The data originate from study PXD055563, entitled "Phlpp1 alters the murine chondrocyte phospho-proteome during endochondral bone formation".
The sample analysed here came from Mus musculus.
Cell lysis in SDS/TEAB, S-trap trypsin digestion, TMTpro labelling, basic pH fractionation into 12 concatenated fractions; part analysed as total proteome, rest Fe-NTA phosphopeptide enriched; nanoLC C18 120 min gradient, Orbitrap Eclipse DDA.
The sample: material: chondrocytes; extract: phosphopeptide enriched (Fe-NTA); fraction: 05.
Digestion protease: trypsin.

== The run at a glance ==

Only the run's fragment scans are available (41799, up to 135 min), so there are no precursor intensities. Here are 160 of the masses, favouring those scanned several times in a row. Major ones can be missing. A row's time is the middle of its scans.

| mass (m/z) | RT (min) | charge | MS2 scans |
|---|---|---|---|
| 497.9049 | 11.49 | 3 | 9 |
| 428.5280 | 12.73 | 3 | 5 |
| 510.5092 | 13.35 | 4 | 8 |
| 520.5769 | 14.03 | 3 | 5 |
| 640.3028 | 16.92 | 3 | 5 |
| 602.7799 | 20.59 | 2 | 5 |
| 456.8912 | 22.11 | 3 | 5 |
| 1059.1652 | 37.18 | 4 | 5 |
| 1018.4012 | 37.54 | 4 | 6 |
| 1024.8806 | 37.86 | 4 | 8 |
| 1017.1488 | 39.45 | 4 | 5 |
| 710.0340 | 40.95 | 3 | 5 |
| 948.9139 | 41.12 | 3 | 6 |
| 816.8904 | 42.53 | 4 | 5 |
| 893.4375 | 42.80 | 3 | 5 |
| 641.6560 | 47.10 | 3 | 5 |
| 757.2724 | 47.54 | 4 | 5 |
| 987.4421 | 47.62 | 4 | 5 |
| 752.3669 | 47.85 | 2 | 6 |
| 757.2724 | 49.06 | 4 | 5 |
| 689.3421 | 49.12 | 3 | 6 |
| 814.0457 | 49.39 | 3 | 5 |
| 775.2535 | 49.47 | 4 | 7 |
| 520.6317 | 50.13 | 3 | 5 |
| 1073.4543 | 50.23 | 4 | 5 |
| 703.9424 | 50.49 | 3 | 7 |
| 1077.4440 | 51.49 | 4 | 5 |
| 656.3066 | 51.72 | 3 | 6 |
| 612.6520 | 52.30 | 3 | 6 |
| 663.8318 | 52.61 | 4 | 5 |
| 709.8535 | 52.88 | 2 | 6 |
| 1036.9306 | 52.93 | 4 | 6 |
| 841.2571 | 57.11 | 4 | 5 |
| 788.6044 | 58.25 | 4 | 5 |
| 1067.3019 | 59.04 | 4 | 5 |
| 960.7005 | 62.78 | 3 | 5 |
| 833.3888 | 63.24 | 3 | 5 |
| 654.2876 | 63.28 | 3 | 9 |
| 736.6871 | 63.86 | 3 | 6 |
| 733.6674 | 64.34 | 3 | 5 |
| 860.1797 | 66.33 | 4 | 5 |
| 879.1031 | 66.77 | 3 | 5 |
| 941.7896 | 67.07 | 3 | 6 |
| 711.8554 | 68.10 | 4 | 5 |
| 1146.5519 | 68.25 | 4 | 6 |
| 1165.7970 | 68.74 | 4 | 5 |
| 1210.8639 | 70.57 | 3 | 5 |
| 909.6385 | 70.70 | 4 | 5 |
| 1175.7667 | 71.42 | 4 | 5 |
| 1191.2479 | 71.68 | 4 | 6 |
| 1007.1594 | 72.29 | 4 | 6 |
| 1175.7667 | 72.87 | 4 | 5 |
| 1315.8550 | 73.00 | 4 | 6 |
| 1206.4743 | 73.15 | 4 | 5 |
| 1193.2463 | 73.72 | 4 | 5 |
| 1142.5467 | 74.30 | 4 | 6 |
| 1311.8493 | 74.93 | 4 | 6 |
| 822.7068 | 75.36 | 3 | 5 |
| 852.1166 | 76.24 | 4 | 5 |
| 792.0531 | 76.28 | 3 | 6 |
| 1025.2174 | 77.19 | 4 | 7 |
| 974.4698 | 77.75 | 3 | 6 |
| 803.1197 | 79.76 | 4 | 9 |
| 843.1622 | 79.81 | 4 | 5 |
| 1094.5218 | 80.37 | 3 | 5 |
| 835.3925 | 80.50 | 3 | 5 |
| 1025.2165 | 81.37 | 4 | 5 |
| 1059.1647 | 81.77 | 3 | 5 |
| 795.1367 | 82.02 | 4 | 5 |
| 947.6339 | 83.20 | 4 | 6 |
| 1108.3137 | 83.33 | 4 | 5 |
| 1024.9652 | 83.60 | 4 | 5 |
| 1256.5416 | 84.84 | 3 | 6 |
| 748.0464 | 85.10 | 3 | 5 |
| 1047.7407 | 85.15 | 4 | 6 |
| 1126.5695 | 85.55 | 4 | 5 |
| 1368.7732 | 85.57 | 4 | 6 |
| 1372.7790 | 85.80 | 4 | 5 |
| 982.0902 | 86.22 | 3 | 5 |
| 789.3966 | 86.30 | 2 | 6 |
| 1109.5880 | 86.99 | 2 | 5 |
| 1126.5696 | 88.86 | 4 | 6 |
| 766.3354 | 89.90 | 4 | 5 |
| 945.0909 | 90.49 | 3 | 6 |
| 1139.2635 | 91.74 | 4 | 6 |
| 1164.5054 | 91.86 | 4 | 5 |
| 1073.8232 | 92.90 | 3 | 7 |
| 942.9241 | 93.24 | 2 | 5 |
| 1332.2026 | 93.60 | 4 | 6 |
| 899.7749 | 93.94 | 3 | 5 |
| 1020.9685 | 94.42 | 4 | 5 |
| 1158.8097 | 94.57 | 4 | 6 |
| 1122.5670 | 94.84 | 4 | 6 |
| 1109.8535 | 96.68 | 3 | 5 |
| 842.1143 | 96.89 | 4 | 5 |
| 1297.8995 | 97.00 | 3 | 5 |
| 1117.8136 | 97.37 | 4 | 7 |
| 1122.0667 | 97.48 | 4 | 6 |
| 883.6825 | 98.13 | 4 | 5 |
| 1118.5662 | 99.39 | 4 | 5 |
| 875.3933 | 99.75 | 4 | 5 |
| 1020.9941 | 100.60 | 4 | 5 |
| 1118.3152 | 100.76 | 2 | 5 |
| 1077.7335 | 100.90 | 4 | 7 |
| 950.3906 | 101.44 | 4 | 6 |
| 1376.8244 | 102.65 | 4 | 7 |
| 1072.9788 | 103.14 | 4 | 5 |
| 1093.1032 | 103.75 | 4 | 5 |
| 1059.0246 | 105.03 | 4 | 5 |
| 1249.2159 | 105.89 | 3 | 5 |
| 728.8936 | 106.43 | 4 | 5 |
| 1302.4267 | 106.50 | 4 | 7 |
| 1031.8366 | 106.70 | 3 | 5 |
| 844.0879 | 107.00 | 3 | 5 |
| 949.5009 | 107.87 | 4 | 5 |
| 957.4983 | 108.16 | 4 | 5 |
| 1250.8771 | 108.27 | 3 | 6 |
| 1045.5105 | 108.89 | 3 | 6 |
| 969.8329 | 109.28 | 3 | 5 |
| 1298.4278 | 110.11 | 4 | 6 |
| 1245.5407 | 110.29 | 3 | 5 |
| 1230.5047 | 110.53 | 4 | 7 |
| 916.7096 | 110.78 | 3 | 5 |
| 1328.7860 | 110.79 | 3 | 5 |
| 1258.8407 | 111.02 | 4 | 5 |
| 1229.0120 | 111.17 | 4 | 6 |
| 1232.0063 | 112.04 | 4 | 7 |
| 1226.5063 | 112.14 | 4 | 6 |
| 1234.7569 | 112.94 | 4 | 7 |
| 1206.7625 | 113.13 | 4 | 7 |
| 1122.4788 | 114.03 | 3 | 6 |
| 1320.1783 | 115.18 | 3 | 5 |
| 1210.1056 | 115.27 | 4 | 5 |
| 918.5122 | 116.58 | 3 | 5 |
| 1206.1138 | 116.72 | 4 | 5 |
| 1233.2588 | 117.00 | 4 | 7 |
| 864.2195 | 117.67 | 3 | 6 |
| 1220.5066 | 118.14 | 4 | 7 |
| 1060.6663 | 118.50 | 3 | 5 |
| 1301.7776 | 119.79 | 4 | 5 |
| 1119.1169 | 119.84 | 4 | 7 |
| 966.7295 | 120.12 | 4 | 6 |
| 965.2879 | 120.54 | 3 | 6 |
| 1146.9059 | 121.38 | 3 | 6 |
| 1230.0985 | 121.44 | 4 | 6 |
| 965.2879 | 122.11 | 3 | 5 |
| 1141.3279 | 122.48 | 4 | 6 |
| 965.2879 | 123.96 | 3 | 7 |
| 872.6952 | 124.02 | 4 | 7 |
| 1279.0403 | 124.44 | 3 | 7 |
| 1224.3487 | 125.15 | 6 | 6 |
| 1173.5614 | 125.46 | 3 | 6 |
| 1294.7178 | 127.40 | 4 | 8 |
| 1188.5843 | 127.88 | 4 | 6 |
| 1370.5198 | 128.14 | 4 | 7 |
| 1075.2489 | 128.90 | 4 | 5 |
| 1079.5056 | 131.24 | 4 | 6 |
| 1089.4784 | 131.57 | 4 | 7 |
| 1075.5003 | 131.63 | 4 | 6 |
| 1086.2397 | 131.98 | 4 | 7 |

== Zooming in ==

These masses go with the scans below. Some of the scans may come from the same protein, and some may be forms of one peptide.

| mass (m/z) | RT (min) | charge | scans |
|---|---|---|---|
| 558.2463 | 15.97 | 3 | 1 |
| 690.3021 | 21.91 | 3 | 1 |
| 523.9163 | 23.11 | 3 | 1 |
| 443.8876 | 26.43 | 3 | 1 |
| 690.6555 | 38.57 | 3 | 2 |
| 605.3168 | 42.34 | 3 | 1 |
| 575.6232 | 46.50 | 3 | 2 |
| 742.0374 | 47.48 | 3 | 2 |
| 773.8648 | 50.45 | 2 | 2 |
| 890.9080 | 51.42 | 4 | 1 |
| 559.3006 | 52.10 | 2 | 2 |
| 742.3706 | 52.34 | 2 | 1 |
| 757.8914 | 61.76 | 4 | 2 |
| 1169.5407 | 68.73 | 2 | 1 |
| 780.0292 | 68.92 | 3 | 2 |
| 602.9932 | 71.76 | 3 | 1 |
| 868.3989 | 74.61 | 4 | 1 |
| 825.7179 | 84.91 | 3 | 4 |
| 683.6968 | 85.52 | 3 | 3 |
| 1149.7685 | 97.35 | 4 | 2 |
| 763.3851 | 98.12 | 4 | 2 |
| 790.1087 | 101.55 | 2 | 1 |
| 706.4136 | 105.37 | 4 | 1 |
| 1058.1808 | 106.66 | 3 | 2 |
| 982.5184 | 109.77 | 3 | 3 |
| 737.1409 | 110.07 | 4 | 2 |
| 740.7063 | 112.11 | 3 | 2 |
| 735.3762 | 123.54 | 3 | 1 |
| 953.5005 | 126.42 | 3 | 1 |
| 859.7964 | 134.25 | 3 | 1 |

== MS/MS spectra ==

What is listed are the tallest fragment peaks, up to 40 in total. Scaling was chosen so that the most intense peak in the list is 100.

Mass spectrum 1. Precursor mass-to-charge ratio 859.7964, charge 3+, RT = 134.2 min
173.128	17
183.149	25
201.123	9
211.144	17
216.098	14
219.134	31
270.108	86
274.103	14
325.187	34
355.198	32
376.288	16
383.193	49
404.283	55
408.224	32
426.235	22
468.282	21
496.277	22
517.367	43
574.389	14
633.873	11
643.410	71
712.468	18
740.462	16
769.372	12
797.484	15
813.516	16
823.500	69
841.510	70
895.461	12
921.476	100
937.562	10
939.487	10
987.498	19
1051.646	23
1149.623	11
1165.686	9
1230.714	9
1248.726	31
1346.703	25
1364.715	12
Peaks accounted for: b6-H2O (921.476), PGD internal (270.108), b4-H3PO4 (643.410), b6-H3PO4 (841.510), b1 (404.283), LPGD internal (383.193), b2 (517.367), PLN internal (325.187), y2 (219.134), b10-H2O (1346.703), PL-CO internal (183.149), b8-H3PO4 (1051.646), PGDLL internal (496.277), TPLN internal (426.235), y10 (987.498), PL internal (211.144), a1 (376.288), b5-H3PO4 (740.462), SGE internal (274.103), b3 (574.389), NT internal (216.098), b10 (1364.715), b8 (1149.623), b6 (939.487), y2-H2O (201.123), b9-H3PO4 (1165.686)
Proposed sequence: [TMTpro]-VIGS[Phospho]PTPLNTLLPGDLLSGESI
Estimated confidence: 98%

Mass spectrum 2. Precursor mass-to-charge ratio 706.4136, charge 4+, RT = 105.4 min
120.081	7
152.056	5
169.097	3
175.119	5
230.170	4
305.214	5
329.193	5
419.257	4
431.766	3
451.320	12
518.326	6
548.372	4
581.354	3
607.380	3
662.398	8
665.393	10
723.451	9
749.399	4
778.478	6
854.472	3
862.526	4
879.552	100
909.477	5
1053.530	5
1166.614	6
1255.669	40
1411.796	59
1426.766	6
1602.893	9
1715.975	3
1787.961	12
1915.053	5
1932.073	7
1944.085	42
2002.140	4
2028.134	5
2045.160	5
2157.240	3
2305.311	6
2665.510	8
Peaks accounted for: y8 (879.552), b15 (1944.085), b3 (665.393), b12 (1602.893), y18 (1932.073), F immonium (120.081), y21 (2305.311), b4 (778.478), b2 (518.326), y1 (175.119), y19 (2045.160), y3 (329.193), tag ion (305.214), y19-NH3 (2028.134), y18-NH3 (1915.053), b1 (419.257), y8-NH3 (862.526), b13 (1715.975), PA internal (169.097), y5-NH3 (581.354), y8-NH3++ (431.766)
Proposed sequence: [TMTpro]-NVFIIGATNRPDIIDPAILRPGR
Estimated confidence: 90%

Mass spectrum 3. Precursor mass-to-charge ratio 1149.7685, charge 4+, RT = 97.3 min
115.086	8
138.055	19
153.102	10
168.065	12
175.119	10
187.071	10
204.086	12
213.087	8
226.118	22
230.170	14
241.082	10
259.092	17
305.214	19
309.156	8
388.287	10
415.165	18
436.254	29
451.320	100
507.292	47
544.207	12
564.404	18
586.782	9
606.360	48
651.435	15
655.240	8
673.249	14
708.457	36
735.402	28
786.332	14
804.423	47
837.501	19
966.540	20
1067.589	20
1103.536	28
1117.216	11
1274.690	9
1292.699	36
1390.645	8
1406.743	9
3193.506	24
Peaks accounted for: y1 (451.320), b3 (606.360), b2 (507.292), b5-H3PO4 (804.423), y4 (708.457), y9 (1292.699), b1 (436.254), b8-H3PO4 (1103.536), b4 (735.402), PQ internal (226.118), y6 (966.540), y7 (1067.589), tag ion (305.214), y5 (837.501), y2 (564.404), EPMG internal (415.165), EE internal (259.092), y3 (651.435), PMGEEE internal (673.249), PMGEE internal (544.207), EE-H2O internal (241.082), GE internal (187.071), y9-H2O (1274.690), y10 (1406.743), b11-H3PO4 (1390.645)
Proposed sequence: [TMTpro]-MAVES[Phospho]PSDSAENGQQIMDEPMGEEEINPQTEEGSIK[TMTpro] at M+1
Estimated confidence: 50%
Not ruled out: [TMTpro]-MAVESPS[Phospho]DSAEN[Deamidated]GQQIMDEPMGEEEINPQTEEGSIK[TMTpro] (confidence 30%); other (confidence 20%)

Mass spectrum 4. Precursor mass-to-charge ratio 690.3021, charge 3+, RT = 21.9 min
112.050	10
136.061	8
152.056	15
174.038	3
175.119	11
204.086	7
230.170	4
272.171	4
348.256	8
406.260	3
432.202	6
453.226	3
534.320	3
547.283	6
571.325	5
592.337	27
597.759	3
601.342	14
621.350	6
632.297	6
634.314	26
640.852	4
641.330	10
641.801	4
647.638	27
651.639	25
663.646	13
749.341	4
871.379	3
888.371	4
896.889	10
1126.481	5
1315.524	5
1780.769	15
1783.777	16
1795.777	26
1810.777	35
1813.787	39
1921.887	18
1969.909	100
Peaks accounted for: y6 (634.314), y1 (175.119), y5 (547.283), b3 (621.350), y7 (749.341), y10++ (597.759), y8++ (453.226), b1 (406.260), b2 (534.320)
Proposed sequence: [TMTpro]-TQSSS[Phospho]C[Carbamidomethyl]ERDSPSTSR
Estimated confidence: 50%
Not ruled out: [TMTpro]-TQSS[Phospho]SC[Carbamidomethyl]ERDSPSTSR (confidence 40%)
Positional isomers that this scan does not fully resolve.

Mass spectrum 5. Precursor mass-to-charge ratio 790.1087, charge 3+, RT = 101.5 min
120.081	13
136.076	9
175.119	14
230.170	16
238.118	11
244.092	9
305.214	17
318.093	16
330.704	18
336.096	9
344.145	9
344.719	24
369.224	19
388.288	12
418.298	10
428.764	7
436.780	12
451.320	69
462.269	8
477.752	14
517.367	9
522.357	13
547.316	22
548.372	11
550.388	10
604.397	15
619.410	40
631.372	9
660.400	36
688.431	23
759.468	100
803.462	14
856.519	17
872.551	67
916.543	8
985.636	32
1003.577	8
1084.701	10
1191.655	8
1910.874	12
Peaks accounted for: b4 (759.468), y1 (451.320), b5 (872.551), y3 (619.410), b3 (660.400), b6 (985.636), y4-H3PO4++ (344.719), y4-H3PO4 (688.431), b2 (547.316), tag ion (305.214), y6-H3PO4 (856.519), y6++ (477.752), y2 (522.357), b7 (1084.701), NE internal (244.092), PAS[Phospho] internal (336.096), y6-H3PO4++ (428.764)
Proposed sequence: [TMTpro]-NQLVLIVNESPAS[Phospho]PAK[TMTpro]
Estimated confidence: 99%

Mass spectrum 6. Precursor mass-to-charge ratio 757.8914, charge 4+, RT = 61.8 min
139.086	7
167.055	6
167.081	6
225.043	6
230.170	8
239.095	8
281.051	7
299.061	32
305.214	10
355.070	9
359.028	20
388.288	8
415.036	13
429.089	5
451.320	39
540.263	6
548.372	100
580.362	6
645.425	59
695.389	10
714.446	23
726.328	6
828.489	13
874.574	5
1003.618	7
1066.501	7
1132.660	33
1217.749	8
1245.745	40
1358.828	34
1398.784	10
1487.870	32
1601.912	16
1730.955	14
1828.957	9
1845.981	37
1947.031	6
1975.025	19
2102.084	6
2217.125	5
Peaks accounted for: y2 (548.372), y3 (645.425), b5 (1245.745), y1 (451.320), b10 (1845.981), b6 (1358.828), b4 (1132.660), b7 (1487.870), y4-H3PO4 (714.446), b11 (1975.025), b8 (1601.912), b9 (1730.955), y5-H3PO4 (828.489), tag ion (305.214), b10-NH3 (1828.957), a5 (1217.749), b3 (1003.618), a11 (1947.031), b13 (2217.125), b2 (874.574)
Proposed sequence: [TMTpro]-HK[TMTpro]EELLENEDEQNS[Phospho]PPK[TMTpro]
Estimated confidence: 99%

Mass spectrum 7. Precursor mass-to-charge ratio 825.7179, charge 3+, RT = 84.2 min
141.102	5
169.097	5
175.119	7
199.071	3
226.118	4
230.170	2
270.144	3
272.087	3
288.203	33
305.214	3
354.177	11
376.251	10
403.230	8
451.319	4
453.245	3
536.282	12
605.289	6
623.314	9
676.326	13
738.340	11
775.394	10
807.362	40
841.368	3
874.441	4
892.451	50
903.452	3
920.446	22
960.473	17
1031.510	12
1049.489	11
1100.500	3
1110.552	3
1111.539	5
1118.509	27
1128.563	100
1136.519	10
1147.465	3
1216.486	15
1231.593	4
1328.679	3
Peaks accounted for: y11 (1128.563), b5-H3PO4 (807.362), y2 (288.203), b6-H3PO4 (920.446), y9 (960.473), b8-H2O (1216.486), y6 (676.326), b2 (536.282), y10 (1031.510), PAGQ internal (354.177), b4 (738.340), b7-H3PO4 (1049.489), b1 (376.251), y7 (775.394), b8-H3PO4 (1136.519), b3 (623.314), y3 (403.230), y1 (175.119), y5 (605.289), y11-NH3 (1111.539), PA-CO internal (141.102), PA internal (169.097), PAG internal (226.118), y11-H2O (1110.552), tag ion (305.214), y13 (1328.679), PAGQV internal (453.245), b7 (1147.465), y8 (903.452)
Proposed sequence: [TMTpro]-AC[Carbamidomethyl]SDS[Phospho]LESIPAGQVASDDLR
Estimated confidence: 99%

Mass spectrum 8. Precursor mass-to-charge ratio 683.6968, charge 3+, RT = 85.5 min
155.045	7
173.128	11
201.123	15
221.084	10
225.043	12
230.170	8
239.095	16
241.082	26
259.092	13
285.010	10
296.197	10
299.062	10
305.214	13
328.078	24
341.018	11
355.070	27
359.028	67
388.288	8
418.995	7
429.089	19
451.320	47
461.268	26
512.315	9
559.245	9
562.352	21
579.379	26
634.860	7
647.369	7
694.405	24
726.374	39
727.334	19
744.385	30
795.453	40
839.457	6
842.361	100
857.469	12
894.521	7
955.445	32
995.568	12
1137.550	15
Peaks accounted for: b5 (842.361), y1 (451.320), y4 (795.453), b6 (955.445), b5-H3PO4 (744.385), y2 (579.379), b2-H3PO4 (461.268), y3 (694.405), y2-NH3 (562.352), b4 (727.334), VT internal (201.123), b8-H2O (1137.550), tag ion (305.214), b6-H3PO4 (857.469), y6 (995.568), VT-CO internal (173.128), b2 (559.245), y5 (894.521)
Proposed sequence: [TMTpro]-SS[Phospho]PADLVTVTDQK[TMTpro]
Estimated confidence: 90%
Not ruled out: [TMTpro]-S[Phospho]SPADLVTVTDQK[TMTpro] (confidence 10%)
Positional isomers that this scan does not fully resolve.

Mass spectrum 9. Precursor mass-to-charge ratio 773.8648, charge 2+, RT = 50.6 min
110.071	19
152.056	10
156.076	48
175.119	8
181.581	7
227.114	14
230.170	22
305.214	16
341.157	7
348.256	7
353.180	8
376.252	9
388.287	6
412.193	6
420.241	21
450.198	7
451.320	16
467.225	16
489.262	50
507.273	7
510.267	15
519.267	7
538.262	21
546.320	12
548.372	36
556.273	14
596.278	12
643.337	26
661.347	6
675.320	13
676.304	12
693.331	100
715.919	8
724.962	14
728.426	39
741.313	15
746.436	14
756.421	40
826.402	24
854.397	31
Peaks accounted for: y7 (693.331), b2-H3PO4 (489.262), y1 (156.076), b5-H3PO4 (756.421), b5 (854.397), b4-H3PO4 (643.337), a5 (826.402), PPSANA internal (538.262), b1 (420.241), H immonium (110.071), tag ion (305.214), PPSAN internal (467.225), b4 (741.313), y2 (227.114), y7-H2O (675.320), y7-NH3 (676.304), y6 (596.278), PPSA internal (353.180), y3 (341.157), y4 (412.193)
Proposed sequence: [TMTpro]-DS[Phospho]PGIPPSANAH
Estimated confidence: 99%

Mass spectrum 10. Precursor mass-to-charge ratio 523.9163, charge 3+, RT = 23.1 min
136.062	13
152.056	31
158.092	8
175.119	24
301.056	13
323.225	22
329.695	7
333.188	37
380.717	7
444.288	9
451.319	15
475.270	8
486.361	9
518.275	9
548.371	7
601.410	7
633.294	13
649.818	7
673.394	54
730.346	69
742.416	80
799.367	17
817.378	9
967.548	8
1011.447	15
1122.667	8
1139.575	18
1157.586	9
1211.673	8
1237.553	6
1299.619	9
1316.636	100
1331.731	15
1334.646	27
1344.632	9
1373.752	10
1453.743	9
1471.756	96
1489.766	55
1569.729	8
Peaks accounted for: b4-H3PO4 (742.416), y7 (730.346), b3 (673.394), y3 (333.188), y1 (175.119), b8-H3PO4 (1139.575), y8-H3PO4 (799.367), y10-H3PO4 (1011.447), y6 (633.294), parent (1569.729), y1-NH3 (158.092), b8 (1237.553)
Proposed sequence: [TMTpro]-RPDS[Phospho]PGQDASR
Estimated confidence: 99%

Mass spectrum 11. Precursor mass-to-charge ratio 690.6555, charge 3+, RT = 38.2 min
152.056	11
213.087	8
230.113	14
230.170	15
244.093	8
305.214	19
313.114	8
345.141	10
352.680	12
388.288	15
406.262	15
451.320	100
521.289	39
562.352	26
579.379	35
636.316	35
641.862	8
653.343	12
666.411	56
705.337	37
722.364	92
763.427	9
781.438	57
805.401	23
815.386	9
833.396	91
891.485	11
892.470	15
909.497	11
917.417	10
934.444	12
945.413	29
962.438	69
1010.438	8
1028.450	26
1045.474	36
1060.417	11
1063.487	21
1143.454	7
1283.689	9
Peaks accounted for: y1 (451.320), b5-H3PO4 (833.396), b6-H3PO4 (962.438), y4 (781.438), y3 (666.411), b2 (521.289), b4-H3PO4 (705.337), y2 (579.379), b3 (636.316), y2-NH3 (562.352), b7-H3PO4 (1063.487), tag ion (305.214), y5-NH3 (892.470), b1 (406.262), TQ internal (230.113), b6 (1060.417), y5-H2O (891.485), y5 (909.497), TQD internal (345.141), y4-H2O (763.427), QD internal (244.093), b7-H2O (1143.454)
Proposed sequence: [TMTpro]-TDDS[Phospho]QETQDSQK[TMTpro]
Estimated confidence: 99%

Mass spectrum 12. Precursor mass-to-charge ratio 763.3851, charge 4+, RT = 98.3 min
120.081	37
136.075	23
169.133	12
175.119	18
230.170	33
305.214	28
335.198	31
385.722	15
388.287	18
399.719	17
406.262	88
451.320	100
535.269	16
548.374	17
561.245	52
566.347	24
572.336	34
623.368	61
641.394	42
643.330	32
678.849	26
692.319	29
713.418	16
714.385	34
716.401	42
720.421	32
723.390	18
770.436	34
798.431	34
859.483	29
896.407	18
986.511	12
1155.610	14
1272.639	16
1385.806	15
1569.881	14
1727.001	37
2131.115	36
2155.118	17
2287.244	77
Peaks accounted for: y1 (451.320), b1 (406.262), y3 (623.368), F immonium (120.081), b5-H3PO4 (798.431), y4 (770.436), b3-H3PO4 (572.336), PVDK[TMTpro]D internal (859.483), tag ion (305.214), y2 (566.347), Y immonium (136.075), b5 (896.407), y13 (2155.118), y4++ (385.722), y6 (986.511)
Proposed sequence: [TMTpro]-TPS[Phospho]PEPVDK[TMTpro]DFYSEFGDK[TMTpro]
Estimated confidence: 90%

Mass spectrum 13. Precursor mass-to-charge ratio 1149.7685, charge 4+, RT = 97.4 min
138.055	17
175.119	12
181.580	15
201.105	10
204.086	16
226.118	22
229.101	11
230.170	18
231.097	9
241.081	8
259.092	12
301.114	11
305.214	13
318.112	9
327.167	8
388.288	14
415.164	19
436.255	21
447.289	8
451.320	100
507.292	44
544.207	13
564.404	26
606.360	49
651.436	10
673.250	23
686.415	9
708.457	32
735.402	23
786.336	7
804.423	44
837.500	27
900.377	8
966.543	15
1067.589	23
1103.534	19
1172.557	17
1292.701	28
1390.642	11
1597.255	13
Peaks accounted for: y1 (451.320), b3 (606.360), b2 (507.292), b5-H3PO4 (804.423), y4 (708.457), y9 (1292.701), y5 (837.500), y2 (564.404), PMGEEE internal (673.250), b4 (735.402), y7 (1067.589), PQ internal (226.118), b1 (436.255), b8-H3PO4 (1103.534), EPMG internal (415.164), y6 (966.543), tag ion (305.214), PMGEE internal (544.207), EE internal (259.092), b11-H3PO4 (1390.642), N[Deamidated]GQ internal (301.114), PM internal (229.101), PM-CO internal (201.105), y3 (651.436), MGE internal (318.112), TE internal (231.097), PQT internal (327.167), EE-H2O internal (241.081)
Proposed sequence: [TMTpro]-MAVES[Phospho]PSDSAEN[Deamidated]GQQIMDEPMGEEEINPQTEEGSIK[TMTpro]
Estimated confidence: 65%
Not ruled out: [TMTpro]-MAVES[Phospho]PSDSAENGQQIMDEPMGEEEIN[Deamidated]PQTEEGSIK[TMTpro] (confidence 10%); other (confidence 25%)

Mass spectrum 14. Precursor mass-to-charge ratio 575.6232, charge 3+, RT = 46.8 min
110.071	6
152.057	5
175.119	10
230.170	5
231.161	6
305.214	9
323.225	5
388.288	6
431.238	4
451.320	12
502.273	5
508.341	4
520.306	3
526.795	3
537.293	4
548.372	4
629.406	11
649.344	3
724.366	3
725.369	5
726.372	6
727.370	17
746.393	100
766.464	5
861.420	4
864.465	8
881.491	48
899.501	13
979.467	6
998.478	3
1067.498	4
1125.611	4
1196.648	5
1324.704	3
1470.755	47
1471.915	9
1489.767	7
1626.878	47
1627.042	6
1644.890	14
Peaks accounted for: y6 (746.393), b5-H3PO4 (881.491), b3-H3PO4 (629.406), y1 (175.119), tag ion (305.214), b5 (979.467), b1++ (231.161), H immonium (110.071), y4 (502.273), b8-H3PO4 (1196.648), b4-H3PO4 (766.464), y3 (431.238), y7 (861.420), b7-H3PO4 (1125.611), y9-H3PO4 (1067.498), y8 (998.478), y5 (649.344), b9-H3PO4 (1324.704)
Proposed sequence: [TMTpro]-RVS[Phospho]HDPFAQQR
Estimated confidence: 99%

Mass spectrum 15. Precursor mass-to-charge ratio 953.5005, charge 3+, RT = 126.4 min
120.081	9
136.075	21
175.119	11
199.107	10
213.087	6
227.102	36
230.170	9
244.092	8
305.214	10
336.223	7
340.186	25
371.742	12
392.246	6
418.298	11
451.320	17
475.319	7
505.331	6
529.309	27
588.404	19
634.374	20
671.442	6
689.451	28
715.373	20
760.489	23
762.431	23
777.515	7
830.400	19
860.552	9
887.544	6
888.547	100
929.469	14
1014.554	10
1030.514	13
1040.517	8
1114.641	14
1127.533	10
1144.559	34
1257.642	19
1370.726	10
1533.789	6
Peaks accounted for: b6 (888.547), PE internal (227.102), y11-H3PO4 (1144.559), b4 (689.451), y5-H3PO4 (529.309), PEL internal (340.186), b5 (760.489), Y immonium (136.075), y7-H3PO4 (715.373), y8-H3PO4 (830.400), b3 (588.404), y12-H3PO4 (1257.642), y9-H3PO4 (929.469), b8 (1114.641), y10-H3PO4 (1030.514), y1 (175.119), b1 (418.298), PE-CO internal (199.107), tag ion (305.214), y20-NH3++ (1127.533), y13-H3PO4 (1370.726), a6 (860.552), b2 (475.319), y14-H3PO4 (1533.789), b4-H2O (671.442)
Proposed sequence: [TMTpro]-LGLTAQPELYLLNTVDADS[Phospho]VVSR
Estimated confidence: 60%
Not ruled out: [TMTpro]-LGLTAQPELYLLNTVDADSVVS[Phospho]R (confidence 35%)
Positional isomers that this scan does not fully resolve.

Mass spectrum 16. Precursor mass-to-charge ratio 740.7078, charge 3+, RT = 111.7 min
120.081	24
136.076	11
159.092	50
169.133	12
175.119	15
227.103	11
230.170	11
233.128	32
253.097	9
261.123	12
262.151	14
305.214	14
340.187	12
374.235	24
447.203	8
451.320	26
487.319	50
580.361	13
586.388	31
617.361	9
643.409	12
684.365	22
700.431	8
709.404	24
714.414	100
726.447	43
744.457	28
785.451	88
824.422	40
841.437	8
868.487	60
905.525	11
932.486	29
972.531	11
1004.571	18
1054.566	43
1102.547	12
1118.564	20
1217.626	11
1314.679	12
Peaks accounted for: y6 (714.414), y7 (785.451), y8-CH4SO (868.487), b2-H3PO4 (487.319), W immonium (159.092), y9-CH4SO (1054.566), b5-H2O (824.422), PY-CO internal (233.128), b3-H3PO4 (586.388), y8 (932.486), b5-H3PO4 (744.457), b3 (684.365), y9 (1118.564), b7-H3PO4 (1004.571), y1 (175.119), tag ion (305.214), y2 (262.151), y11-CH4SO (1314.679), b4-H3PO4 (643.409), PY internal (261.123), b7 (1102.547), PEL internal (340.187), PE internal (227.103), Y immonium (136.076), y10-CH4SO (1217.626), y5 (617.361), PYW internal (447.203)
Proposed sequence: [TMTpro]-S[Phospho]LVGTPYWM[Oxidation]APELISR
Estimated confidence: 99%

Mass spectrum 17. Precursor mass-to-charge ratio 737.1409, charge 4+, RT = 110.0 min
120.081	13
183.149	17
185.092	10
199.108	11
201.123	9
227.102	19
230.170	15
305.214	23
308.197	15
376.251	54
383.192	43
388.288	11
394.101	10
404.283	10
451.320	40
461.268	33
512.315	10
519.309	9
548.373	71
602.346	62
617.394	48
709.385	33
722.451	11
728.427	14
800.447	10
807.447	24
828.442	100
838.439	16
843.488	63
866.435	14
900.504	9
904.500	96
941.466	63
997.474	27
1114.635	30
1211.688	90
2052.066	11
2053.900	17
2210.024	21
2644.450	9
Peaks accounted for: b5 (828.442), y2 (548.373), y5-H3PO4 (843.488), y5 (941.466), b3 (602.346), b1 (376.251), y3-H3PO4 (617.394), PGLD internal (383.192), y1 (451.320), tag ion (305.214), PE internal (227.102), PLP internal (308.197), PE-CO internal (199.108), SP internal (185.092), a5 (800.447), PES[Phospho] internal (394.101), LS internal (201.123)
Proposed sequence: [TMTpro]-APEPEPGLDLSLSPSPLPES[Phospho]PK[TMTpro]
Estimated confidence: 90%

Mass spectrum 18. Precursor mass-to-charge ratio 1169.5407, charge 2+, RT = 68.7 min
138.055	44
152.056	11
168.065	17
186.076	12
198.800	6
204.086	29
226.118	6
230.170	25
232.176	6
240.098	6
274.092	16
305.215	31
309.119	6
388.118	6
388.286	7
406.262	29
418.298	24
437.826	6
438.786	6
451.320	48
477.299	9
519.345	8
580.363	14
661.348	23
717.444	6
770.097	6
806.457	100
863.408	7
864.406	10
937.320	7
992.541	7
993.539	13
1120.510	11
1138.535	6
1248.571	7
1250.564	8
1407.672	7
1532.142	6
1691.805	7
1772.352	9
Peaks accounted for: y4 (806.457), y1 (451.320), tag ion (305.215), b1 (406.262), b4-H3PO4 (661.348), y2 (580.363), b8-H3PO4 (1120.510), b2 (477.299), b6-H3PO4 (863.408), b9-H3PO4 (1248.571), y5 (992.541)
Proposed sequence: [TMTpro]-TAS[Phospho]DSDEQQWPEEK[TMTpro]
Estimated confidence: 70%
Not ruled out: [TMTpro]-TASDS[Phospho]DEQQWPEEK[TMTpro] (confidence 30%)
Positional isomers that this scan does not fully resolve.

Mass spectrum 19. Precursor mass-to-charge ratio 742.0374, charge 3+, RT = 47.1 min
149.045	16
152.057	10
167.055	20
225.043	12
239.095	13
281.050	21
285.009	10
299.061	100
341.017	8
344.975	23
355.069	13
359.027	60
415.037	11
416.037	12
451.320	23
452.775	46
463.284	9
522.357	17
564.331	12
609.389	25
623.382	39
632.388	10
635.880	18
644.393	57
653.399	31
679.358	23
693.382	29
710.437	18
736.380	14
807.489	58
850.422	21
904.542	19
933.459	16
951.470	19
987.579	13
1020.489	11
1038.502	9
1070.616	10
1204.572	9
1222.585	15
Peaks accounted for: y5 (807.489), y6++ (452.775), y3 (609.389), b4 (679.358), y1 (451.320), b6 (850.422), y6 (904.542), b7 (951.470), y4 (710.437), y2 (522.357), b7-H2O (933.459), b10-H3PO4 (1222.585), b5 (736.380), y7-H3PO4 (987.579), b3 (564.331), b8-H2O (1020.489), b8 (1038.502), b2 (463.284)
Proposed sequence: [TMTpro]-SATDGNTSTT[Phospho]PPTSAK[TMTpro]
Estimated confidence: 85%
Not ruled out: [TMTpro]-SATDGNTST[Phospho]TPPTSAK[TMTpro] (confidence 10%)
Positional isomers that this scan does not fully resolve.

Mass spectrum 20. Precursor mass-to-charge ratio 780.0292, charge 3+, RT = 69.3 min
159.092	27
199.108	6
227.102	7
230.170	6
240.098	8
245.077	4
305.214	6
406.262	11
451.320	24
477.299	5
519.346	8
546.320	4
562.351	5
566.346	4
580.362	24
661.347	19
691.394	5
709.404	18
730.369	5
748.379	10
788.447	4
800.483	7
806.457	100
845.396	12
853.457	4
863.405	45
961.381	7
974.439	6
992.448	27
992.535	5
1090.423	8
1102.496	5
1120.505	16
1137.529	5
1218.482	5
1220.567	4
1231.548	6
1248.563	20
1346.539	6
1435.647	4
Peaks accounted for: y4 (806.457), b6-H3PO4 (863.405), b7-H3PO4 (992.448), W immonium (159.092), y1 (451.320), y2 (580.362), b9-H3PO4 (1248.563), b4-H3PO4 (661.347), y3 (709.404), b8-H3PO4 (1120.505), b1 (406.262), b5-H3PO4 (748.379), b7 (1090.423), b6 (961.381), PE internal (227.102), PE-CO internal (199.108), b9 (1346.539), tag ion (305.214), y5 (992.535), b2 (477.299), y2-H2O (562.351), b8 (1218.482), y3-H2O (691.394), b3-H3PO4 (546.320), y4-H2O (788.447), DE internal (245.077)
Proposed sequence: [TMTpro]-TAS[Phospho]DSDEQQWPEEK[TMTpro]
Estimated confidence: 90%
Not ruled out: [TMTpro]-TASDS[Phospho]DEQQWPEEK[TMTpro] (confidence 10%)
Positional isomers that this scan does not fully resolve.

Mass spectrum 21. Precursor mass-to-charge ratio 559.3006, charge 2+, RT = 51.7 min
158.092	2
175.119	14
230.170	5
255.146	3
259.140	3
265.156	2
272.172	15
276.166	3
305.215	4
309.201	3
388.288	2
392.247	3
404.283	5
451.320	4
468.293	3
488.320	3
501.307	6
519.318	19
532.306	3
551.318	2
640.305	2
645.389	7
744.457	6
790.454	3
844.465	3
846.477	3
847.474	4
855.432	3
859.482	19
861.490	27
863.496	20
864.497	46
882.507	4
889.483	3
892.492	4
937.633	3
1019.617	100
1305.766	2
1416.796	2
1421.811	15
Peaks accounted for: y1 (175.119), b4-H3PO4 (645.389), b5-H3PO4 (744.457), tag ion (305.215), y2-NH3 (259.140), b1 (392.247), b3-H3PO4 (532.306), y2 (276.166), y4 (488.320), y1-NH3 (158.092)
Proposed sequence: [TMTpro]-SAS[Phospho]LVTR
Estimated confidence: 85%
Not ruled out: other (confidence 15%)

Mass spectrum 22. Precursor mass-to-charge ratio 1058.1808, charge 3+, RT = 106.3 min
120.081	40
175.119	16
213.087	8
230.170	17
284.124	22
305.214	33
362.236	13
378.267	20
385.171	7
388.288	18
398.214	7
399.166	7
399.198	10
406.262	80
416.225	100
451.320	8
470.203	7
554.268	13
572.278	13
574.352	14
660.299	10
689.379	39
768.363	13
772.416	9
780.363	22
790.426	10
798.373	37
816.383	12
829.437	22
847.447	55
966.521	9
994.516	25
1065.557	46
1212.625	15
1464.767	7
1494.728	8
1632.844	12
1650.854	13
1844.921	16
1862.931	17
Peaks accounted for: y4 (416.225), b1 (406.262), b6 (847.447), b8 (1065.557), F immonium (120.081), b4 (689.379), y8-H3PO4 (798.373), tag ion (305.214), b7 (994.516), b6-H2O (829.437), PAD internal (284.124), a1 (378.267), y14-H3PO4 (1862.931), y1 (175.119), b9 (1212.625), b3 (574.352), y12-H3PO4 (1650.854), y6-H3PO4 (572.278), b5 (790.426), y4-NH3 (399.198), a7 (966.521), b5-H2O (772.416), PD internal (213.087), PADT internal (385.171), y4-H2O (398.214), PDW internal (399.166), y11-H3PO4 (1464.767), PDWA internal (470.203)
Proposed sequence: [TMTpro]-TPADTGFAFPDWAYK[TMTpro]PESS[Phospho]PGSR
Estimated confidence: 90%
Not ruled out: [TMTpro]-TPADTGFAFPDWAYK[TMTpro]PES[Phospho]SPGSR (confidence 10%)
Positional isomers that this scan does not fully resolve.

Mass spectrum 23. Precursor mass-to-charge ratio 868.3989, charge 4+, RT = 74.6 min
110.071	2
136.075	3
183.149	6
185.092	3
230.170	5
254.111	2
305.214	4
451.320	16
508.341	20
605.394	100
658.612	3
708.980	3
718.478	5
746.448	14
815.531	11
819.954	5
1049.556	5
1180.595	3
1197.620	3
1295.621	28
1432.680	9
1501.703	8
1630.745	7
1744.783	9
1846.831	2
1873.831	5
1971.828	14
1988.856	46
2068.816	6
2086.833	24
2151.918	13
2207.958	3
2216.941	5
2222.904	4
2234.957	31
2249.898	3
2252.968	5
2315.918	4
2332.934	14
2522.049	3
Peaks accounted for: y3 (605.394), b15-H3PO4 (1988.856), b9 (1295.621), b15 (2086.833), y2 (508.341), y1 (451.320), b17-H2O (2332.934), b4 (746.448), b16-H3PO4 (2151.918), y5 (815.531), b13-H3PO4 (1744.783), b10 (1432.680), b11-H3PO4 (1501.703), b12-H3PO4 (1630.745), b15-H2O (2068.816), b14-H3PO4 (1873.831), y4 (718.478), b7 (1049.556), b17-H3PO4 (2252.968), tag ion (305.214), b8 (1180.595), b16 (2249.898), SP internal (185.092), Y immonium (136.075), H immonium (110.071)
Proposed sequence: [TMTpro]-GRLDSSEMDHS[Phospho]ENEDYTMSSPLPGK[TMTpro]
Estimated confidence: 99%

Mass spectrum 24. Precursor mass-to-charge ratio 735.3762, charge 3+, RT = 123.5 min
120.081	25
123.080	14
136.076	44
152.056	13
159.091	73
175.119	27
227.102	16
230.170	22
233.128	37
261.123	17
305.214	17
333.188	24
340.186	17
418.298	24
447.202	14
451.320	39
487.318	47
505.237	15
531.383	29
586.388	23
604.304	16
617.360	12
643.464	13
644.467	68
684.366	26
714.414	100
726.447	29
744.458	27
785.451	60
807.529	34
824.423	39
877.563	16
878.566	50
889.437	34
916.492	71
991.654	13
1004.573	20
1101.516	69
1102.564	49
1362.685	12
Against scan 16, the neutral mass is about 15.99 Da lighter. Recurring here: scan 16's b3, y1, y5, y6 and y7. Shifted by that mass: that scan's y8 to 916.492.
Peaks accounted for: y6 (714.414), W immonium (159.091), y8 (916.492), y7 (785.451), parent++ (1102.564), b2-H3PO4 (487.318), Y immonium (136.076), b5-H2O (824.423), PY-CO internal (233.128), y1 (175.119), b5-H3PO4 (744.458), b3 (684.366), b3-H3PO4 (586.388), b7-H3PO4 (1004.573), PY internal (261.123), tag ion (305.214), PEL internal (340.186), PE internal (227.102), PYW internal (447.202), y11 (1362.685), y5 (617.360)
Proposed sequence: [TMTpro]-S[Phospho]LVGTPYWMAPELISR
Estimated confidence: 98%
Probable second peptide in the scan: [TMTpro]-LLIYAILPDGEVVGDSAR (3+, m/z 735.75): y3 (333.188), y5 (505.237), b2 (531.383), y6 (604.304), b3 (644.467), b4 (807.529), b5 (878.566), y9 (889.437), b6 (991.654), y11 (1101.516)

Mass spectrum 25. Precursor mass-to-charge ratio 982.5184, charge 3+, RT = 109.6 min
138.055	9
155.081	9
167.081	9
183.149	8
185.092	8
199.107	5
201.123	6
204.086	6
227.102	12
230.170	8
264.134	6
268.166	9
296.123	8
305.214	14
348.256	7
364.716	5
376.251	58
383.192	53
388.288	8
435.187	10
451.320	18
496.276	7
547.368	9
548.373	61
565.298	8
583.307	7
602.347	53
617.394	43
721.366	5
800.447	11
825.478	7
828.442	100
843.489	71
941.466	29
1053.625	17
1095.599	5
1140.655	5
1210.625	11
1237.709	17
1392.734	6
Same neutral mass as scan 17, at another charge and at about the same time. The peaks in common include scan 17's b1, b3, b5, y1, y2 and y5.
Peaks accounted for: b5 (828.442), y5-H3PO4 (843.489), y2 (548.373), b1 (376.251), PGLD internal (383.192), b3 (602.347), y3-H3PO4 (617.394), y5 (941.466), y1 (451.320), y7-H3PO4 (1053.625), y9-H3PO4 (1237.709), tag ion (305.214), PE internal (227.102), b9 (1210.625), a5 (800.447), PGL internal (268.166), SP-H2O internal (167.081), PG internal (155.081), SP internal (185.092), a1 (348.256), PGLDL internal (496.276), PGLDLS internal (583.307), LS internal (201.123), b11-H2O (1392.734), PE-CO internal (199.107), b8 (1095.599), y8-H3PO4 (1140.655)
Proposed sequence: [TMTpro]-APEPEPGLDLSLSPSPLPES[Phospho]PK[TMTpro]
Estimated confidence: 99%

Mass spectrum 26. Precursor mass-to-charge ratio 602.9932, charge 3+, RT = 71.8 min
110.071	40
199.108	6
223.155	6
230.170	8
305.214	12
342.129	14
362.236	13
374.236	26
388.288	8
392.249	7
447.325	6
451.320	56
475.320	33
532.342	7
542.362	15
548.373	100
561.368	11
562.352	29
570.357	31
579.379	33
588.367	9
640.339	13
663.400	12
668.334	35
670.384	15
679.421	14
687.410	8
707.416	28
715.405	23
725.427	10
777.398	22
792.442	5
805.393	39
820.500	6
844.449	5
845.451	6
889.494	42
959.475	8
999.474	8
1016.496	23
Peaks accounted for: y2 (548.373), y1 (451.320), y5 (889.494), H immonium (110.071), b4 (805.393), b3 (668.334), b3-H3PO4 (570.357), b4-H3PO4 (707.416), a4 (777.398), PED internal (342.129), a3 (640.339), y3 (663.400), tag ion (305.214), b5-H3PO4 (820.500), y4 (792.442)
Proposed sequence: [TMTpro]-S[Phospho]PVHLPEDPK[TMTpro]
Estimated confidence: 99%

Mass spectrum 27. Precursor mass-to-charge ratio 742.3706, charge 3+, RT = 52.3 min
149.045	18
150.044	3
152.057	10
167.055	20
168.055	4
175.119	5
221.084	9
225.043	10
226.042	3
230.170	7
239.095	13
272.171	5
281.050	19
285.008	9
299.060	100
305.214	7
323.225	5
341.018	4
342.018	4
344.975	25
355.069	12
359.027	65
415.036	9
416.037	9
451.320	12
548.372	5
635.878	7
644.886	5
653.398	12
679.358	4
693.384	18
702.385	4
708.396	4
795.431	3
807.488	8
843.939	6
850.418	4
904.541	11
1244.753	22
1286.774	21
Peaks accounted for: y1 (451.320), y6 (904.541), y5 (807.488), tag ion (305.214), b6 (850.418), b4 (679.358)
Proposed sequence: [TMTpro]-SATDGNTSTT[Phospho]PPTSAK[TMTpro] at M+1
Estimated confidence: 40%
Not ruled out: [TMTpro]-SATDGNTS[Phospho]TTPPTSAK[TMTpro] at M+1 (confidence 20%); [TMTpro]-SATDGNT[Phospho]STTPPTSAK[TMTpro] at M+1 (confidence 10%); [TMTpro]-SATDGNTST[Phospho]TPPTSAK[TMTpro] at M+1 (confidence 10%); other (confidence 20%)
Positional isomers that this scan does not fully resolve.

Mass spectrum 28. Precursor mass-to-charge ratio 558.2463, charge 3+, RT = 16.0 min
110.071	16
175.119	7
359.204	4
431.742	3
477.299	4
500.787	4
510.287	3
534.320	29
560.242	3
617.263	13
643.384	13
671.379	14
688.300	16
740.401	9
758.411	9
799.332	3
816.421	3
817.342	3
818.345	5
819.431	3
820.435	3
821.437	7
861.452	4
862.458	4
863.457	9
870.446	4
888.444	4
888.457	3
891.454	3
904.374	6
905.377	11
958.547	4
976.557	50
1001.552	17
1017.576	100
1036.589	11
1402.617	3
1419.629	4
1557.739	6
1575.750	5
Peaks accounted for: b3 (534.320), y8-H3PO4 (688.300), H immonium (110.071), b4 (671.379), a4 (643.384), y7-H3PO4 (617.263), b5 (758.411), b5-H2O (740.401), y1 (175.119), y10-H3PO4 (904.374), b2 (477.299), y9-H3PO4 (817.342), y6-H3PO4 (560.242)
Proposed sequence: [TMTpro]-ATGHSEAGSGS[Phospho]GDR
Estimated confidence: 50%
Not ruled out: [TMTpro]-ATGHSEAGS[Phospho]GSGDR (confidence 45%)
Positional isomers that this scan does not fully resolve.

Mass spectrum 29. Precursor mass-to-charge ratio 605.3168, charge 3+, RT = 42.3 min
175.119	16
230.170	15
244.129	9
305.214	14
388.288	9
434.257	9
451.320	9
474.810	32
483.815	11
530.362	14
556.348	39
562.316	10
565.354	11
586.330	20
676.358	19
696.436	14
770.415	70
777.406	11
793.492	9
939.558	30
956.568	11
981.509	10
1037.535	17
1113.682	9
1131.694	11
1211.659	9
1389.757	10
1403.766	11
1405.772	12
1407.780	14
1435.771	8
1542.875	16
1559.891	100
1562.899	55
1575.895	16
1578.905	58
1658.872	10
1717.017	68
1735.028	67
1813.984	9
Peaks accounted for: y6-H3PO4 (939.558), b3 (676.358), y6 (1037.535), tag ion (305.214), b4 (777.406), b2 (562.316), b1 (434.257), y2 (244.129)
Proposed sequence: [TMTpro]-EQNTPPK[TMTpro]S[Phospho]PQ
Estimated confidence: 90%

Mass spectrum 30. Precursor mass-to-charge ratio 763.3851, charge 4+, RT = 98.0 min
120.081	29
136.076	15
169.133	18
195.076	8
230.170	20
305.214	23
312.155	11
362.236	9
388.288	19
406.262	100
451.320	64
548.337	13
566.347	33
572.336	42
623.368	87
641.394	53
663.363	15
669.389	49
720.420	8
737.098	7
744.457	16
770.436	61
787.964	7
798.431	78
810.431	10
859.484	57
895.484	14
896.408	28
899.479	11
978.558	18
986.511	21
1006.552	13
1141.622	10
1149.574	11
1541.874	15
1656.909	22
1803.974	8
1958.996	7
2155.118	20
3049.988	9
Same precursor as scan 12 and at about the same time. Recurring here: that scan's b1, b5, y1, y2, y3, y4, y6 and y13.
Peaks accounted for: b1 (406.262), y3 (623.368), b5-H3PO4 (798.431), y1 (451.320), y4 (770.436), PVDK[TMTpro]D internal (859.484), b4-H3PO4 (669.389), b3-H3PO4 (572.336), y2 (566.347), F immonium (120.081), b5 (896.408), tag ion (305.214), b10-H3PO4 (1656.909), y6 (986.511), y13 (2155.118), PVDK[TMTpro] internal (744.457), Y immonium (136.076), b9-H3PO4 (1541.874), DK[TMTpro]D internal (663.363), b6-H3PO4 (895.484), y2-H2O (548.337), PVDK[TMTpro]DF internal (1006.552), y5 (899.479), y7 (1149.574), PVD internal (312.155), DK[TMTpro]DF internal (810.431), b11-H3PO4 (1803.974), y11 (1958.996)
Proposed sequence: [TMTpro]-TPS[Phospho]PEPVDK[TMTpro]DFYSEFGDK[TMTpro]
Estimated confidence: 99%

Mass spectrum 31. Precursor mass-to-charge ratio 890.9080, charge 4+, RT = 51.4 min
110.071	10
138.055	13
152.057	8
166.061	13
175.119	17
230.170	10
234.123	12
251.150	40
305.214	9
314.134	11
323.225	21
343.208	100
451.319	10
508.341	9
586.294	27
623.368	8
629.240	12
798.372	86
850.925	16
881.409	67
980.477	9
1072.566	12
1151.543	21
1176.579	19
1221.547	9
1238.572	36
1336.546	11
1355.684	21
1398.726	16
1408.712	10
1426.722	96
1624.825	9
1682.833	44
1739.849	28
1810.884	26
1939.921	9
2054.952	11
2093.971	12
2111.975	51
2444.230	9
Peaks accounted for: y3 (343.208), b12 (1426.722), y7 (798.372), y8-H3PO4 (881.409), b19 (2111.975), y12-H3PO4 (1238.572), b15 (1739.849), y5 (586.294), b16 (1810.884), b11 (1355.684), y11-H3PO4 (1151.543), y1 (175.119), a12 (1398.726), PTDAEN[Deamidated] internal (629.240), b19-H2O (2093.971), b8 (1072.566), SPE internal (314.134), y12 (1336.546), b18 (2054.952), b12-H2O (1408.712), H immonium (110.071), b14 (1624.825), b17 (1939.921), tag ion (305.214), y9-H3PO4 (980.477)
Proposed sequence: [TMTpro]-IHSANSASPEGAPTDAEN[Deamidated]GISGNVT[Phospho]PDQDPAR
Estimated confidence: 90%

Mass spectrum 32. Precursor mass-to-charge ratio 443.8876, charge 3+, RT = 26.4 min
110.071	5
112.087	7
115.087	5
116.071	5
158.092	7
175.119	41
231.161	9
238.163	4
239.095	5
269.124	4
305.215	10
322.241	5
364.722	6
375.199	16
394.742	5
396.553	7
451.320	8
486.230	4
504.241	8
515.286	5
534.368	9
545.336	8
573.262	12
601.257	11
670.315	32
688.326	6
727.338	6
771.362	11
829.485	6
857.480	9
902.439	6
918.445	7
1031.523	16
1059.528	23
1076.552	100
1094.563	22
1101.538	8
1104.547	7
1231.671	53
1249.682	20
Peaks accounted for: y1 (175.119), y6-H3PO4 (670.315), y3 (375.199), y5-H3PO4 (573.262), y7-H3PO4 (771.362), tag ion (305.215), b5-H3PO4 (857.480), b1++ (231.161), a2 (534.368), b2-NH3 (545.336), y4 (504.241), y1-NH3 (158.092), R-NH3 immonium (112.087), b4-H3PO4++ (364.722), y4-H2O (486.230)
Proposed sequence: [TMTpro]-RTPS[Phospho]EAER
Estimated confidence: 90%
Not ruled out: [TMTpro]-RT[Phospho]PSEAER (confidence 5%)
Positional isomers that this scan does not fully resolve.

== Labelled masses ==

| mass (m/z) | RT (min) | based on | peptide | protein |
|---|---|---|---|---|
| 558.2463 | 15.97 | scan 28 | [TMTpro]-ATGHSEAGSGS[Phospho]GDR (site uncertain) | Pak4 |
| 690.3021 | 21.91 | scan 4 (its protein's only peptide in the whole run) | [TMTpro]-TQSSS[Phospho]C[Carbamidomethyl]ERDSPSTSR (site uncertain) | Cask (rests on one peptide) |
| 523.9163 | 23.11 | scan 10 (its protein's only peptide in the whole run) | [TMTpro]-RPDS[Phospho]PGQDASR | Amer2 (rests on one peptide) |
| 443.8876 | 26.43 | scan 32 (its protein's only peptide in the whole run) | [TMTpro]-RTPS[Phospho]EAER (site uncertain) | Numbl (rests on one peptide) |
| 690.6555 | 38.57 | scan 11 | [TMTpro]-TDDS[Phospho]QETQDSQK[TMTpro] | Mcm3 |
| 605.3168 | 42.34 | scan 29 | [TMTpro]-EQNTPPK[TMTpro]S[Phospho]PQ | Larp4b |
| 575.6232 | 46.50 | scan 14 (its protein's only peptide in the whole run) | [TMTpro]-RVS[Phospho]HDPFAQQR | Ripk1 (rests on one peptide) |
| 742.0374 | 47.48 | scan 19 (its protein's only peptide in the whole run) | [TMTpro]-SATDGNTSTT[Phospho]PPTSAK[TMTpro] (site uncertain) | Cul4b (rests on one peptide) |
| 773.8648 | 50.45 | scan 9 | [TMTpro]-DS[Phospho]PGIPPSANAH | Rps6ka3 |
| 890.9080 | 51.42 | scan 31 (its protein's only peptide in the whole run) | [TMTpro]-IHSANSASPEGAPTDAEN[Deamidated]GISGNVT[Phospho]PDQDPAR | Fam114a1 (rests on one peptide) |
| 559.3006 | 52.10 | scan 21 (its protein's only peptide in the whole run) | [TMTpro]-SAS[Phospho]LVTR | Taok3 (rests on one peptide) |
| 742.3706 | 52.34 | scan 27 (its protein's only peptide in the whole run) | [TMTpro]-SATDGNTSTT[Phospho]PPTSAK[TMTpro] at M+1 (only a guess) | Cul4b, if the peptide is right (rests on one peptide) |
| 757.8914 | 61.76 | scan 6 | [TMTpro]-HK[TMTpro]EELLENEDEQNS[Phospho]PPK[TMTpro] | Pds5b |
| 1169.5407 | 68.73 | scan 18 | [TMTpro]-TAS[Phospho]DSDEQQWPEEK[TMTpro] (site uncertain) | Pds5b |
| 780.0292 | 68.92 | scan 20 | [TMTpro]-TAS[Phospho]DSDEQQWPEEK[TMTpro] (site uncertain) | Pds5b |
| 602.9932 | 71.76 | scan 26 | [TMTpro]-S[Phospho]PVHLPEDPK[TMTpro] | Larp4b |
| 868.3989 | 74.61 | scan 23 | [TMTpro]-GRLDSSEMDHS[Phospho]ENEDYTMSSPLPGK[TMTpro] | Pds5b |
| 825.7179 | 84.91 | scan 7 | [TMTpro]-AC[Carbamidomethyl]SDS[Phospho]LESIPAGQVASDDLR | Nisch |
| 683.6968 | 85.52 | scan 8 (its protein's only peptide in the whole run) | [TMTpro]-SS[Phospho]PADLVTVTDQK[TMTpro] (site uncertain) | Impa1 (rests on one peptide) |
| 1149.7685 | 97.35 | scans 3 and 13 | [TMTpro]-MAVES[Phospho]PSDSAEN[Deamidated]GQQIMDEPMGEEEINPQTEEGSIK[TMTpro] (uncertain) | Rps6ka3, if the peptide is right |
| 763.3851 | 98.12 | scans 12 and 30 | [TMTpro]-TPS[Phospho]PEPVDK[TMTpro]DFYSEFGDK[TMTpro] | Nisch |
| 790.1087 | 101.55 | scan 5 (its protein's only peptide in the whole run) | [TMTpro]-NQLVLIVNESPAS[Phospho]PAK[TMTpro] | Sall1 (rests on one peptide) |
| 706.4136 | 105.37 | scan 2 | [TMTpro]-NVFIIGATNRPDIIDPAILRPGR | Vcp |
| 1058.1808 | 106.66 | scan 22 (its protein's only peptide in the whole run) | [TMTpro]-TPADTGFAFPDWAYK[TMTpro]PESS[Phospho]PGSR (site uncertain) | Erf (rests on one peptide) |
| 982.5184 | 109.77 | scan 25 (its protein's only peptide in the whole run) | [TMTpro]-APEPEPGLDLSLSPSPLPES[Phospho]PK[TMTpro] | Ppp1r35 (rests on one peptide) |
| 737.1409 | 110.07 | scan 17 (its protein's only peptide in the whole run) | [TMTpro]-APEPEPGLDLSLSPSPLPES[Phospho]PK[TMTpro] | Ppp1r35 (rests on one peptide) |
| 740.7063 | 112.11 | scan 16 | [TMTpro]-S[Phospho]LVGTPYWM[Oxidation]APELISR | Pak4 |
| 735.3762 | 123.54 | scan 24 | [TMTpro]-S[Phospho]LVGTPYWMAPELISR | Pak4 |
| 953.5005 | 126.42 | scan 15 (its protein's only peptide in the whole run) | [TMTpro]-LGLTAQPELYLLNTVDADS[Phospho]VVSR (site uncertain) | Slc11a2 (rests on one peptide) |
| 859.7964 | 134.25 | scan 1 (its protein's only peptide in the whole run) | [TMTpro]-VIGS[Phospho]PTPLNTLLPGDLLSGESI | Tnrc6c (rests on one peptide) |

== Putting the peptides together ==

- Scans 3 and 9: 2 peptides of Ribosomal protein S6 kinase alpha-3 (Rps6ka3, P18654). These scans cover residues 13-48 and 368-379 of its 740 residues. Scan 13 may belong here too.
- Scans 6, 18, 20 and 23: 3 peptides of Sister chromatid cohesion protein PDS5 homolog B (Pds5b, Q4VA53). These scans cover residues 1172-1196, 1253-1266 and 1268-1284 of its 1446 residues.
- Scans 7, 12 and 30: 2 peptides of Nischarin (Nisch, Q80TM9). These scans cover residues 541-560 and 1371-1388 of its 1593 residues.
- Scans 16, 24 and 28: 2 peptides of Serine/threonine-protein kinase PAK 4 (Pak4, Q8BTW9). These scans cover residues 138-151 and 476-491 of its 593 residues.
- Scans 26 and 29: 2 peptides of La-related protein 4B (Larp4b, Q6A0A2). These scans cover residues 603-612 and 732-741 of its 741 residues.